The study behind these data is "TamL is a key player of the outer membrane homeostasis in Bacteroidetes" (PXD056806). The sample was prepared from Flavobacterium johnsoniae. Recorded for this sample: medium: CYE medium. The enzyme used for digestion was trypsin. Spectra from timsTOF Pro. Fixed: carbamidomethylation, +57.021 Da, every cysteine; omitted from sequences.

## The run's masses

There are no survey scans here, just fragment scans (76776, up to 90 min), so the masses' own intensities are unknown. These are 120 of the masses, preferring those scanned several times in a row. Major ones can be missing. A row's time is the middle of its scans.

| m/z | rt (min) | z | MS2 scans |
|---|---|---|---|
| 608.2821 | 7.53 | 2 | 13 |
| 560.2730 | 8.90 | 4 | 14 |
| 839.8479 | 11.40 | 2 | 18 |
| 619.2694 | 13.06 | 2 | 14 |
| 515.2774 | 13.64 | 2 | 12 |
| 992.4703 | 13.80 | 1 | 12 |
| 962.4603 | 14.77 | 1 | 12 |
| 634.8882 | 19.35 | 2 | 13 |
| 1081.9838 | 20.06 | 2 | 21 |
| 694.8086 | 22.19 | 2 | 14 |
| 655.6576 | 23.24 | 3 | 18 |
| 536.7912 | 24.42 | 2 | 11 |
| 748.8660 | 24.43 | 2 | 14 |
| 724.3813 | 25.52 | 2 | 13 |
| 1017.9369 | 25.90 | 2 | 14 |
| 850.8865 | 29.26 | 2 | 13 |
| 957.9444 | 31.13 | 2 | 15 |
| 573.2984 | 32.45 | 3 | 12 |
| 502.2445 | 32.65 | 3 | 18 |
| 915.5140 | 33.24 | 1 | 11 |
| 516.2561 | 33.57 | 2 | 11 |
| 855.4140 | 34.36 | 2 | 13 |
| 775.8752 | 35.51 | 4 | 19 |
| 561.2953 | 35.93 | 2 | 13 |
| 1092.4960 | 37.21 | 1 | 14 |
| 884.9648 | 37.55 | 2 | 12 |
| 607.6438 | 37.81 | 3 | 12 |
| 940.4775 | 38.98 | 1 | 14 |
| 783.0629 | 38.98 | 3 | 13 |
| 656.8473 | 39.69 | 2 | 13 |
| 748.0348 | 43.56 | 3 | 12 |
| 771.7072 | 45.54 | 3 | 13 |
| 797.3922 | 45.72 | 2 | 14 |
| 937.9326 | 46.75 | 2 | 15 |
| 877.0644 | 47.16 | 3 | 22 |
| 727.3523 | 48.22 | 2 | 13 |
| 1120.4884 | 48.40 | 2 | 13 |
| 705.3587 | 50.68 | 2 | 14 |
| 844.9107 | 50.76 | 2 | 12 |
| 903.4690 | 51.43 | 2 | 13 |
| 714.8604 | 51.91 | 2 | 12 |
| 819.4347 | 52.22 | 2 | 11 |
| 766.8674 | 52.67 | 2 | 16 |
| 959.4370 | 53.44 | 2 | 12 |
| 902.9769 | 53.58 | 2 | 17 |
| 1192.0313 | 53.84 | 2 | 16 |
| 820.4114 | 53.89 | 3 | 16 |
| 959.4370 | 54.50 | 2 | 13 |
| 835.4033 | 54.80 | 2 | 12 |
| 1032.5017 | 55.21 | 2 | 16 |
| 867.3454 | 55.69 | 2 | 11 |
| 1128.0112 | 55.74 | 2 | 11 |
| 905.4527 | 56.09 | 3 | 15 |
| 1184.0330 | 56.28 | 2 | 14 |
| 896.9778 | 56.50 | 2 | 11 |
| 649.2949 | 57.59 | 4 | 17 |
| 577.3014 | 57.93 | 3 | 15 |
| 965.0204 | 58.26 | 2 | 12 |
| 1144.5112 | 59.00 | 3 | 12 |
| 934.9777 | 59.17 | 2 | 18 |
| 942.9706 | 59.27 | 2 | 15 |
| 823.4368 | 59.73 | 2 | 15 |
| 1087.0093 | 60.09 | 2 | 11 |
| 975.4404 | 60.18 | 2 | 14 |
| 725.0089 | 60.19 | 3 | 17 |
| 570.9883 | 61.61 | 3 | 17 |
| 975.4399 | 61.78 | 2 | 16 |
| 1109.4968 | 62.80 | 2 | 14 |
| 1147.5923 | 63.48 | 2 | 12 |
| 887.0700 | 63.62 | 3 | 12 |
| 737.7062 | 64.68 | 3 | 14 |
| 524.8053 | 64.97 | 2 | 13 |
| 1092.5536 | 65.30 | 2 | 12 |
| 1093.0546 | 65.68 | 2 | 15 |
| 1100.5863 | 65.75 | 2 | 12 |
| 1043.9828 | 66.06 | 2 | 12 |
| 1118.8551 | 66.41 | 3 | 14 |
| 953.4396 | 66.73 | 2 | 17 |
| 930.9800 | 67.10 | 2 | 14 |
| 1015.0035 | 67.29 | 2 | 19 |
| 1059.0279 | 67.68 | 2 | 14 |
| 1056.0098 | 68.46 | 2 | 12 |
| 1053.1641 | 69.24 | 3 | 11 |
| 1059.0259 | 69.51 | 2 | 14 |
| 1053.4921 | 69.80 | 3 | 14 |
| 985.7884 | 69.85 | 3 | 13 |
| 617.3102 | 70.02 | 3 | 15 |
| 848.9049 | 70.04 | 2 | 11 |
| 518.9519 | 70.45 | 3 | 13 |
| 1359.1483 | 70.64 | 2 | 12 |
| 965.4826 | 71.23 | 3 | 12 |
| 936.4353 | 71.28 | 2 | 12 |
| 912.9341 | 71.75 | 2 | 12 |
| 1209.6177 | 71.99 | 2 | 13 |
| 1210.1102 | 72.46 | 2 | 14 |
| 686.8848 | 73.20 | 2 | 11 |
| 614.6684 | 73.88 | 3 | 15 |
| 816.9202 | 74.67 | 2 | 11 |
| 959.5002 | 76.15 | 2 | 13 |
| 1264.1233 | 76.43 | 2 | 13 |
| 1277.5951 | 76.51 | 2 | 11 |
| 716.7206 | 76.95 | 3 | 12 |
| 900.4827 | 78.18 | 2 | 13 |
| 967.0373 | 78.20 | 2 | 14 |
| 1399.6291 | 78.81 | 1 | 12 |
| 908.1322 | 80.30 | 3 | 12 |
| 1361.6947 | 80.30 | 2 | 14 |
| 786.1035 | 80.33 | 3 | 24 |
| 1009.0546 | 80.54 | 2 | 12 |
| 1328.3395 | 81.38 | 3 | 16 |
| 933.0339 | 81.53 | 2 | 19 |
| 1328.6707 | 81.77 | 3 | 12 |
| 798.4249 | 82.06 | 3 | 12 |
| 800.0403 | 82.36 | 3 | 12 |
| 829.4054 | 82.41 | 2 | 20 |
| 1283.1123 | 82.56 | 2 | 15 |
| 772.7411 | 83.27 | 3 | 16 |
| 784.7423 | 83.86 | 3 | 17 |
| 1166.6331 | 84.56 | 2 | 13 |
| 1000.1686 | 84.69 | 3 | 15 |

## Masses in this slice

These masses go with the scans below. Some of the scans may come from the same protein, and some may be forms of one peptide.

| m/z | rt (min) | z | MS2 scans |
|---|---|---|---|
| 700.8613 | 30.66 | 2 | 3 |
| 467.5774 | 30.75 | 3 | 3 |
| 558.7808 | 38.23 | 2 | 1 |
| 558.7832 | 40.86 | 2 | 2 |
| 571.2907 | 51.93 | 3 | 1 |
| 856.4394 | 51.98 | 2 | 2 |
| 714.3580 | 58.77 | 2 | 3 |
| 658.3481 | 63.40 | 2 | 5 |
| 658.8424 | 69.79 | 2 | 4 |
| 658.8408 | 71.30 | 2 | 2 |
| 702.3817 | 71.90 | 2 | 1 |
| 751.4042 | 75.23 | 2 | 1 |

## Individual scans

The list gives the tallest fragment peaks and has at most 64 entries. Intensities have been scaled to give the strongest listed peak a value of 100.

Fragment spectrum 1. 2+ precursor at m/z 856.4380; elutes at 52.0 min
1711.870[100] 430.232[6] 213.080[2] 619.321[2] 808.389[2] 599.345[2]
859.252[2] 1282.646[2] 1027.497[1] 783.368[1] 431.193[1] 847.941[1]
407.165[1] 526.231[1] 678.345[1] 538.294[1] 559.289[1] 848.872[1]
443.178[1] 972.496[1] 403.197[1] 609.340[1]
Peak identities: 1711.870 precursor; 430.232 y4; 599.345 b5; 1282.646 b11; 783.368 b14^2; 678.345 y6; 559.289 y5-H2O
Proposed peptides:
1. ERTVLGNTYTFPDAK	good
From: Outer membrane protein beta-barrel domain-containing protein (Fjoh_2314, A5FHH3)

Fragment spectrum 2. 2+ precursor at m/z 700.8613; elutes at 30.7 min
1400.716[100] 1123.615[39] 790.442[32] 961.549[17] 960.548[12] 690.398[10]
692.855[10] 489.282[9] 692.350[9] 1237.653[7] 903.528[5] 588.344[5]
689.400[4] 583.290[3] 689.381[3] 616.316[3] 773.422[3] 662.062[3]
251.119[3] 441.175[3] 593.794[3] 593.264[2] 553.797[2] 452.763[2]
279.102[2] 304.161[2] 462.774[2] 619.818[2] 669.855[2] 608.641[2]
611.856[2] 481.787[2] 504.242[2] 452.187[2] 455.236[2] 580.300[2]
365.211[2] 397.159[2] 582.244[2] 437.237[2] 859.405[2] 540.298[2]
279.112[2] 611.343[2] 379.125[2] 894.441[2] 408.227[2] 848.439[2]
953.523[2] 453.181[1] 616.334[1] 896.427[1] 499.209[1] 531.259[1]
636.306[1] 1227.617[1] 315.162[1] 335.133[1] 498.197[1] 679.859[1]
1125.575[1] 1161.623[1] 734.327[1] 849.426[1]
Peak identities: 1400.716 precursor; 1123.615 y10; 790.442 y7; 960.548 y9; 692.855 precursor-NH3^2 13C; 489.282 y4; 692.350 precursor-NH3^2; 1237.653 y11; 903.528 y8; 588.344 y5; 689.400 y6; 773.422 y7-NH3; 441.175 b3; 593.264 b5-H2O; 553.797 y10-NH3^2; 304.161 y2; 894.441 b8-H2O; 335.133 internal NYG; 498.197 b4
Proposed peptides:
1. YNYGLTTVGKER	firm
From: Outer membrane protein beta-barrel domain-containing protein (Fjoh_2314, A5FHH3)

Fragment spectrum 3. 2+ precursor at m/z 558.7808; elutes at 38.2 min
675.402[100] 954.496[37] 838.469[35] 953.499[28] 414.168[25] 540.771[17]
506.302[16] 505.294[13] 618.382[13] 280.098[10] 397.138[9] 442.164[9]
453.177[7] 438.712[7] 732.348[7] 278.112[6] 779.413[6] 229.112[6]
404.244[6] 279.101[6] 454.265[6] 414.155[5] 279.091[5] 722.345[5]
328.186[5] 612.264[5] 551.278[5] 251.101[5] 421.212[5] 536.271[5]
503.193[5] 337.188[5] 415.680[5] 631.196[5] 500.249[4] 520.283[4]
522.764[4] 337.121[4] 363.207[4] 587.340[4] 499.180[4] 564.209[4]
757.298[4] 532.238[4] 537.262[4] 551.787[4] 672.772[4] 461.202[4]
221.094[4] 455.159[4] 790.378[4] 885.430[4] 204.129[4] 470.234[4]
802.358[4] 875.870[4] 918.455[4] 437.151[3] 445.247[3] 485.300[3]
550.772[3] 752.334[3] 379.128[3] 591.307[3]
Peak identities: 675.402 y7; 838.469 y8; 953.499 y9; 414.168 a3; 505.294 y5; 618.382 y6; 442.164 b3; 404.244 y4; 279.101 b2; 612.264 b5; 251.101 a2; 499.180 b4
Proposed peptides:
1. YN(deam)YGLTTVGK	firm
From: Outer membrane protein beta-barrel domain-containing protein (Fjoh_2314, A5FHH3)

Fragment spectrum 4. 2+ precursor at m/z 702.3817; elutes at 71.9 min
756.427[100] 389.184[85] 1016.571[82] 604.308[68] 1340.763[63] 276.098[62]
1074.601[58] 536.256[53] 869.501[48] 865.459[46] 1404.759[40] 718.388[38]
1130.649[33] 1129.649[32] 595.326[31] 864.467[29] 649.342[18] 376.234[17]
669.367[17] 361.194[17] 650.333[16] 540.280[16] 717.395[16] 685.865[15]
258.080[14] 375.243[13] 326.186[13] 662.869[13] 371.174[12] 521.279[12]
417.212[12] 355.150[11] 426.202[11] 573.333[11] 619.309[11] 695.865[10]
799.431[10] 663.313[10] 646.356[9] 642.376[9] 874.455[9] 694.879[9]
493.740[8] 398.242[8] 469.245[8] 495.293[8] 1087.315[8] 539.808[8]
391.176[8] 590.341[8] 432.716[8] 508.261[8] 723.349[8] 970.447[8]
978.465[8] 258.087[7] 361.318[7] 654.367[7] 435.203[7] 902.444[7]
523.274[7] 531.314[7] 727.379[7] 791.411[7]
Peak identities: none
Proposed peptides: unknown
Seems to contain ions of: M(ox)QIFLPQELAAK/2 at m/z 702.88, with 389.184 b3; 531.314 y5; 536.256 b4; 649.342 b5; 756.427 y7; 1016.571 y9

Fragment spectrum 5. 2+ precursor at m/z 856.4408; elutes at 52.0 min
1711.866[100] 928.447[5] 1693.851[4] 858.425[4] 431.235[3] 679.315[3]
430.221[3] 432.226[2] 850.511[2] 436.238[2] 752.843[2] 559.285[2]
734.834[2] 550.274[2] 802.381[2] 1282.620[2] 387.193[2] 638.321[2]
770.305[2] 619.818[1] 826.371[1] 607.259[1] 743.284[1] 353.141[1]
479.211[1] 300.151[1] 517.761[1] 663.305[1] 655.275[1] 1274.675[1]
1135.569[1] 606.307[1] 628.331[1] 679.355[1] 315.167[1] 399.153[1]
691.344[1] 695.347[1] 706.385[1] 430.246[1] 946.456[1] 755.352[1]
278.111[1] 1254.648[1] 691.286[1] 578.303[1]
Peak identities: 430.221 y4; 436.238 b8^2; 559.285 y5-H2O; 1282.620 b11; 387.193 b3; 517.761 b9^2; 1135.569 b10; 315.167 y3-H2O
Proposed peptides:
1. ERTVLGNTYTFPDAK	good
From: Outer membrane protein beta-barrel domain-containing protein (Fjoh_2314, A5FHH3)

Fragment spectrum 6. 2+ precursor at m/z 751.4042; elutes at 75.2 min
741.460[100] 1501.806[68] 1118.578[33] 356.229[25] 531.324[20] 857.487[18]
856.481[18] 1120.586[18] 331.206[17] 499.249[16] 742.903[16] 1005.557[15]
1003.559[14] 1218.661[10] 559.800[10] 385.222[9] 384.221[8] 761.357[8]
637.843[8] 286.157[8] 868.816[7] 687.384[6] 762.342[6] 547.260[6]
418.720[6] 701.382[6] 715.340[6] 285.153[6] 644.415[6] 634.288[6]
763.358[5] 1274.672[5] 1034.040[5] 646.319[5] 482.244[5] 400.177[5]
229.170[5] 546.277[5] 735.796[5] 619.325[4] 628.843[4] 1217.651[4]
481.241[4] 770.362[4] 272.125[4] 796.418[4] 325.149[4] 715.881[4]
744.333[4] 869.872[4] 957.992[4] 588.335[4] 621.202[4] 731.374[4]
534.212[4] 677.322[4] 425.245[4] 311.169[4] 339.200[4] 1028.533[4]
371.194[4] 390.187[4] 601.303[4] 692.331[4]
Peak identities: 741.460 y7; 1501.806 precursor; 1118.578 y10; 356.229 a5; 531.324 y5; 857.487 y8 13C; 856.481 y8; 331.206 y3; 499.249 b6; 742.903 precursor-NH3^2; 1003.559 y9; 559.800 y10^2; 384.221 b5; 761.357 b8; 637.843 y12^2; 687.384 y13^2; 285.153 b4; 644.415 y6; 1274.672 y12; 646.319 b7; 628.843 y12-H2O^2; 1217.651 y11; 481.241 b6-H2O; 272.125 internal GVD; 715.881 y14^2; 371.194 internal VGVD
Proposed peptides:
1. AGVGVDFDPISIGVR	firm
From: Outer membrane protein beta-barrel domain-containing protein (Fjoh_2314, A5FHH3)

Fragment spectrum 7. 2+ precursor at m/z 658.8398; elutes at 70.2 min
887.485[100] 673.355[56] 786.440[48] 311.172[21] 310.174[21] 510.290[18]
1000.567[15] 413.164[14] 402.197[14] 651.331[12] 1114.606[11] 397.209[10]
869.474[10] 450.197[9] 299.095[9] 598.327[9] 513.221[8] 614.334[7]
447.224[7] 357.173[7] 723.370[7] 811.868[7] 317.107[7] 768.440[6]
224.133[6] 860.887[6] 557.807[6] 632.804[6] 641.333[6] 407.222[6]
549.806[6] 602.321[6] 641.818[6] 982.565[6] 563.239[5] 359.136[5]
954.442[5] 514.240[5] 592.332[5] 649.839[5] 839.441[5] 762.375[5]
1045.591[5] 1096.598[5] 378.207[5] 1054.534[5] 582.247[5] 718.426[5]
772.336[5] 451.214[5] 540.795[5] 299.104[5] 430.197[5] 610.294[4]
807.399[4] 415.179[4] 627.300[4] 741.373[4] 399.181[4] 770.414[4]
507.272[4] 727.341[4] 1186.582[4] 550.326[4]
Peak identities: 887.485 y7; 673.355 y5; 786.440 y6; 310.174 y2; 510.290 y4; 1000.567 y8; 413.164 b4-NH3; 402.197 a4; 1114.606 y9; 397.209 y3; 869.474 y7-H2O; 299.095 b3-H2O; 513.221 b5-H2O; 317.107 b3; 768.440 y6-H2O; 557.807 y9^2; 982.565 y8-H2O; 592.332 y10-H2O^2; 649.839 precursor-H2O^2; 1096.598 y9-H2O; 430.197 b4; 807.399 b7; 627.300 b6-NH3
Proposed peptides:
1. N(deam)SNLTLYLSYK	good
From: Outer membrane protein beta-barrel domain-containing protein (Fjoh_2314, A5FHH3)

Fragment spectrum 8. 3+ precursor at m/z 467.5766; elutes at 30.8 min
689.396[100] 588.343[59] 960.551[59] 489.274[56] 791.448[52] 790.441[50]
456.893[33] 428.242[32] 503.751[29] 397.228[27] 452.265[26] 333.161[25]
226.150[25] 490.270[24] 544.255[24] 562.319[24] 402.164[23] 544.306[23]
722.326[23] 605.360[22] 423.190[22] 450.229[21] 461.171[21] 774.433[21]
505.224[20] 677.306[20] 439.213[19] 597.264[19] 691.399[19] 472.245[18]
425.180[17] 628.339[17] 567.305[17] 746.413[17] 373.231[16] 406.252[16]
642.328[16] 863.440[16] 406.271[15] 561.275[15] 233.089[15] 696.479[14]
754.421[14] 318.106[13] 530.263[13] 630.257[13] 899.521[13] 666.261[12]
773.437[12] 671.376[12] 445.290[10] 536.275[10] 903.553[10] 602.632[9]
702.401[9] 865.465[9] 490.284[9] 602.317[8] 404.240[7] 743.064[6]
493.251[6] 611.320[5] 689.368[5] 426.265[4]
Same neutral mass as scan 2, in a different charge state and at about the same time. The peaks in common include that scan's y4, y5, y6, y7 and y9.
Peak identities: 689.396 y6; 588.343 y5; 960.551 y9; 489.274 y4; 790.441 y7; 452.265 y8^2; 562.319 y10^2; 472.245 y4-NH3; 671.376 y6-H2O
Proposed peptides:
1. YNYGLTTVGKER	firm
From: Outer membrane protein beta-barrel domain-containing protein (Fjoh_2314, A5FHH3)

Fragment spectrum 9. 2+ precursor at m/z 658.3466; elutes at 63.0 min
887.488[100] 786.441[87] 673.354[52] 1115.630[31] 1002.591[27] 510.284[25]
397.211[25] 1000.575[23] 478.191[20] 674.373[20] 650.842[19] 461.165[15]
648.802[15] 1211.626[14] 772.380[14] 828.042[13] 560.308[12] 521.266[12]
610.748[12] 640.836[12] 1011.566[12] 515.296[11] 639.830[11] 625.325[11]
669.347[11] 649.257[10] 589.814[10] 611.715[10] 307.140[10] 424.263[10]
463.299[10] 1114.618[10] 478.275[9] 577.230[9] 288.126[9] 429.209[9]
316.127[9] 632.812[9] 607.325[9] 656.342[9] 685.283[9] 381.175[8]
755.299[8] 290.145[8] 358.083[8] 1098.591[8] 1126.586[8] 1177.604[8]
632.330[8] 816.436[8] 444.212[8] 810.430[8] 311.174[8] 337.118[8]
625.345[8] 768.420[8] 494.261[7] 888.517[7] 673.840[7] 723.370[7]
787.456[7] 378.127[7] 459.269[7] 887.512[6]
Against scan 7, the neutral mass is about 0.99 Da lighter. Recurring here: scan 7's y3, y4, y5, y6, y7, y8 and y9. Shifted by that mass: scan 7's b3 to 316.127, b4 to 429.209.
Peak identities: 887.488 y7; 786.441 y6; 673.354 y5; 510.284 y4; 397.211 y3; 1000.575 y8; 625.325 b6-H2O; 1114.618 y9; 288.126 a3; 429.209 b4; 316.127 b3; 656.342 y5-NH3; 768.420 y6-H2O
Proposed peptides:
1. NSNLTLYLSYK	firm
From: Outer membrane protein beta-barrel domain-containing protein (Fjoh_2314, A5FHH3)

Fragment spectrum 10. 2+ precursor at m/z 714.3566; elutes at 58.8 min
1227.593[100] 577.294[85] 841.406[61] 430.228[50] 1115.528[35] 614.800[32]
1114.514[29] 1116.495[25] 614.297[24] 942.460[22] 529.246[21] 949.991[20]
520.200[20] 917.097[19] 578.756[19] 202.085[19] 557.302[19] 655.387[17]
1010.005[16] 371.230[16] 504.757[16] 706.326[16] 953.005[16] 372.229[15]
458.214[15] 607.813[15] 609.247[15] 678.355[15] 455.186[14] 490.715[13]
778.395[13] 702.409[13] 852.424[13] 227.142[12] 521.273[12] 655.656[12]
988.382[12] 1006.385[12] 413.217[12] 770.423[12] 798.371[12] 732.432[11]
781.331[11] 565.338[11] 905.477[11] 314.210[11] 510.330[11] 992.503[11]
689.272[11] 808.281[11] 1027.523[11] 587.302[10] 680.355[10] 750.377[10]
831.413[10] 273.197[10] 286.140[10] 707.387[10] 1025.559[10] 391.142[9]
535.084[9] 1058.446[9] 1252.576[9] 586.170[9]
Peak identities: 1227.593 y11; 577.294 y5; 841.406 y7; 430.228 y4; 614.800 y11^2 13C; 1114.514 y10; 614.297 y11^2; 942.460 y8; 529.246 y9^2; 371.230 b4; 678.355 y6; 314.210 b3; 587.302 b6; 750.377 b7; 286.140 internal LGN(deam)
Proposed peptides:
1. TVLGN(deam)TYTFPDAK	firm
From: Outer membrane protein beta-barrel domain-containing protein (Fjoh_2314, A5FHH3)

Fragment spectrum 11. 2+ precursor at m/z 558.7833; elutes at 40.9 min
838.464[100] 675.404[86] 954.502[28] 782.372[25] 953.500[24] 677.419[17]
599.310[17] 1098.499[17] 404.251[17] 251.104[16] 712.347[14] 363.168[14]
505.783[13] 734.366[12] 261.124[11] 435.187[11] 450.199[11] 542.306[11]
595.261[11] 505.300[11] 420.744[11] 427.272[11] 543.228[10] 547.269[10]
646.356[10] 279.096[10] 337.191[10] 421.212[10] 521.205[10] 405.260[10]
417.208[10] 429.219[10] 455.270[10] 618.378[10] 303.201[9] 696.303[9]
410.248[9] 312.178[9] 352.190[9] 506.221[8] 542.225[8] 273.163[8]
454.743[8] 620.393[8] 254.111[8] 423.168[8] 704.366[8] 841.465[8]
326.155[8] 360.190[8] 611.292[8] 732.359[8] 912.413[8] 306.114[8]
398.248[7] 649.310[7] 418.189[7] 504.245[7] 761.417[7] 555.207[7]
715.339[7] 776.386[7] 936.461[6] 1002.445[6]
Same precursor as scan 3, but 3 min later. Shared peaks include scan 3's b2, y4, y5, y6, y7, y8 and y9.
Peak identities: 838.464 y8; 675.404 y7; 954.502 y9 13C; 953.500 y9; 404.251 y4; 251.104 a2; 505.300 y5; 279.096 b2; 618.378 y6; 303.201 y3; 936.461 y9-NH3
Proposed peptides:
1. YN(deam)YGLTTVGK	firm
From: Outer membrane protein beta-barrel domain-containing protein (Fjoh_2314, A5FHH3)

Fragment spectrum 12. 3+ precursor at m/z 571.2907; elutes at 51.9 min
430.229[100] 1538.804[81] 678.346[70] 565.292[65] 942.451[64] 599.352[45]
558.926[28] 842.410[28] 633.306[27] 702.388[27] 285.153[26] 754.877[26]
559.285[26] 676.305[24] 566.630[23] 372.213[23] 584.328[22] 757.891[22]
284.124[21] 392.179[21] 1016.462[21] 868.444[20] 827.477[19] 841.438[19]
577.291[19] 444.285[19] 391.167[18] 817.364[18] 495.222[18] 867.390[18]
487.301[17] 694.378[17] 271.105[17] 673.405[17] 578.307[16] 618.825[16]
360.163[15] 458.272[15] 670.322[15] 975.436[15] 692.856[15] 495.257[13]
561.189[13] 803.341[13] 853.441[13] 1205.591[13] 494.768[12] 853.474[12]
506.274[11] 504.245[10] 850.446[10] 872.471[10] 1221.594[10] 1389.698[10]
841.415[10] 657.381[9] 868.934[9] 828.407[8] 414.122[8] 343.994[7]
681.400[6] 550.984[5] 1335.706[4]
Same neutral mass as scan 1, in a different charge state and at about the same time. The peaks in common include scan 1's b5, y4 and y6.
Peak identities: 430.229 y4; 678.346 y6; 565.292 precursor-H2O^3; 942.451 y8; 599.352 b5; 633.306 b11-NH3^2; 559.285 y5-H2O; 284.124 internal PDA; 577.291 y5; 853.441 b8-H2O; 841.415 y7
Proposed peptides:
1. ERTVLGNTYTFPDAK	good
From: Outer membrane protein beta-barrel domain-containing protein (Fjoh_2314, A5FHH3)

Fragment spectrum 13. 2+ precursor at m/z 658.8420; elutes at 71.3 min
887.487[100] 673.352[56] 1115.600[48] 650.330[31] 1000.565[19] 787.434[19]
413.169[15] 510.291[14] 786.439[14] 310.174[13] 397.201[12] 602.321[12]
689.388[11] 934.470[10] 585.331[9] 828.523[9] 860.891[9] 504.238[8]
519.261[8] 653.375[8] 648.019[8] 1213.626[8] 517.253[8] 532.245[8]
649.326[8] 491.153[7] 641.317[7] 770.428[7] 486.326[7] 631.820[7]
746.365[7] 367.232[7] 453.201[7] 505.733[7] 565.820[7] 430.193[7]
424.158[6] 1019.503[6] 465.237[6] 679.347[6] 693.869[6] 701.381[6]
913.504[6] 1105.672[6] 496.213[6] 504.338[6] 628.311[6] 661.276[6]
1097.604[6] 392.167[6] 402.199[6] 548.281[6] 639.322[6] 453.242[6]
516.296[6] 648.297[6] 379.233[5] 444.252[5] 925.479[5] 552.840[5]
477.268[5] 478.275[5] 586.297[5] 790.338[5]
The same precursor as scan 7. A modification may sit on another residue here, which would move the fragments between the two sites. Shared peaks include scan 7's b4, y2, y3, y4, y5, y6, y7 and y8.
Peak identities: 887.487 y7; 673.352 y5; 1115.600 y9; 650.330 precursor-NH3^2; 1000.565 y8; 413.169 b4-NH3; 510.291 y4; 786.439 y6; 310.174 y2; 397.201 y3; 430.193 b4; 1097.604 y9-H2O; 402.199 a4; 444.252 y7^2; 477.268 internal LYLS
Proposed peptides:
1. NSN(deam)LTLYLSYK	good
2. N(deam)SNLTLYLSYK	speculative
The fragments leave the site open.
From: Outer membrane protein beta-barrel domain-containing protein (Fjoh_2314, A5FHH3)

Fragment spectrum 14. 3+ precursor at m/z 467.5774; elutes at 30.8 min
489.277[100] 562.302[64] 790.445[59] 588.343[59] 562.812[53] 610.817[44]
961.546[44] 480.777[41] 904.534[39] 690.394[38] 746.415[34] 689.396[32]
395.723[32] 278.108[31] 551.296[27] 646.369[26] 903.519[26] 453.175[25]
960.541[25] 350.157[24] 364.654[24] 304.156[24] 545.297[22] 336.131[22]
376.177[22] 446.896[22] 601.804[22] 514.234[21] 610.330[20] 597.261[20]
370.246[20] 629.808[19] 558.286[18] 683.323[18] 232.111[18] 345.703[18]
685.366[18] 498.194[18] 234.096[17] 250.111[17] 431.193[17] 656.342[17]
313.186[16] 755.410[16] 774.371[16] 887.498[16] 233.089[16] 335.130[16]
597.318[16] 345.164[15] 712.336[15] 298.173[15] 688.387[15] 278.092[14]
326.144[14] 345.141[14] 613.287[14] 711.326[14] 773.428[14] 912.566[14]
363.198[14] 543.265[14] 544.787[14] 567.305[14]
Same neutral mass as scan 2, in a different charge state and at about the same time. The peaks in common include that scan's b4, y2, y4, y5, y6, y7, y8 and y9.
Peak identities: 489.277 y4; 562.302 y10^2; 790.445 y7; 588.343 y5; 610.817 y11-NH3^2; 480.777 y9^2; 689.396 y6; 395.723 y7^2; 278.108 b2; 903.519 y8; 960.541 y9; 304.156 y2; 610.330 y11-H2O^2; 498.194 b4; 712.336 b6; 773.428 y7-NH3
Proposed peptides:
1. YNYGLTTVGKER	firm
From: Outer membrane protein beta-barrel domain-containing protein (Fjoh_2314, A5FHH3)

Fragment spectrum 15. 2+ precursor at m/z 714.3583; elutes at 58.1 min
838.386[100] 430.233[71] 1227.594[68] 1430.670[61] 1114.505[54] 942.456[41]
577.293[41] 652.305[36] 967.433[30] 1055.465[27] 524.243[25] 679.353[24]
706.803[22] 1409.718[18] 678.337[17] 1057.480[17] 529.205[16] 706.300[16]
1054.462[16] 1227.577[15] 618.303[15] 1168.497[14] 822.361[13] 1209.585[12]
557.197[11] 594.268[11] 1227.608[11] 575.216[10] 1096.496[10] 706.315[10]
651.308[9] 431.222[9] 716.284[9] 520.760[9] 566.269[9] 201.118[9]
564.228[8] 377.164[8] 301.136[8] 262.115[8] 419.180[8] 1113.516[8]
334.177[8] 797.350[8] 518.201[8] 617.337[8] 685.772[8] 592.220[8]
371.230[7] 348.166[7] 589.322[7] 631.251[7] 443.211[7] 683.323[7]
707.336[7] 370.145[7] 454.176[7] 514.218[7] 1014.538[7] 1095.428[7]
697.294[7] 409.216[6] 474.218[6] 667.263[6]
The same precursor as scan 10. The peaks in common include scan 10's b4, y4, y5, y8, y10 and y11.
Peak identities: 430.233 y4; 1227.594 y11; 1114.505 y10; 942.456 y8; 577.293 y5; 678.337 y6; 1057.480 y9; 1209.585 y11-H2O; 1096.496 y10-H2O; 371.230 b4
Proposed peptides:
1. TVLGN(deam)TYTFPDAK	firm
From: Outer membrane protein beta-barrel domain-containing protein (Fjoh_2314, A5FHH3)

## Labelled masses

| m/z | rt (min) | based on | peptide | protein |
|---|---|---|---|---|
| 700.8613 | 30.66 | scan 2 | YNYGLTTVGKER | Outer membrane protein beta-barrel domain-containing protein (A5FHH3) |
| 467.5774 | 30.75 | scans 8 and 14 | YNYGLTTVGKER | Outer membrane protein beta-barrel domain-containing protein (A5FHH3) |
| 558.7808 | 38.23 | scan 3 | YN(deam)YGLTTVGK | Outer membrane protein beta-barrel domain-containing protein (A5FHH3) |
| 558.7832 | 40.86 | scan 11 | YN(deam)YGLTTVGK | Outer membrane protein beta-barrel domain-containing protein (A5FHH3) |
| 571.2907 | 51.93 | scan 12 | ERTVLGNTYTFPDAK | Outer membrane protein beta-barrel domain-containing protein (A5FHH3) |
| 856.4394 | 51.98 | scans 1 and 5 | ERTVLGNTYTFPDAK | Outer membrane protein beta-barrel domain-containing protein (A5FHH3) |
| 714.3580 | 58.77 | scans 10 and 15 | TVLGN(deam)TYTFPDAK | Outer membrane protein beta-barrel domain-containing protein (A5FHH3) |
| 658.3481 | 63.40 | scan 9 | NSNLTLYLSYK | Outer membrane protein beta-barrel domain-containing protein (A5FHH3) |
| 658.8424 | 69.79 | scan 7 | N(deam)SNLTLYLSYK | Outer membrane protein beta-barrel domain-containing protein (A5FHH3) |
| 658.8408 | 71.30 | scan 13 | NSN(deam)LTLYLSYK (site uncertain) | Outer membrane protein beta-barrel domain-containing protein (A5FHH3) |
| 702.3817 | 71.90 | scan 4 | unknown | - |
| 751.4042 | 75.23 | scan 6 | AGVGVDFDPISIGVR | Outer membrane protein beta-barrel domain-containing protein (A5FHH3) |

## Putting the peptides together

- Scans 1, 2, 3, 5, 6, 7, 8, 9, 10, 11, 12, 13, 14 and 15: 6 peptides of Outer membrane protein beta-barrel domain-containing protein (Fjoh_2314, A5FHH3). These scans cover residues 162-212 of its 214 residues.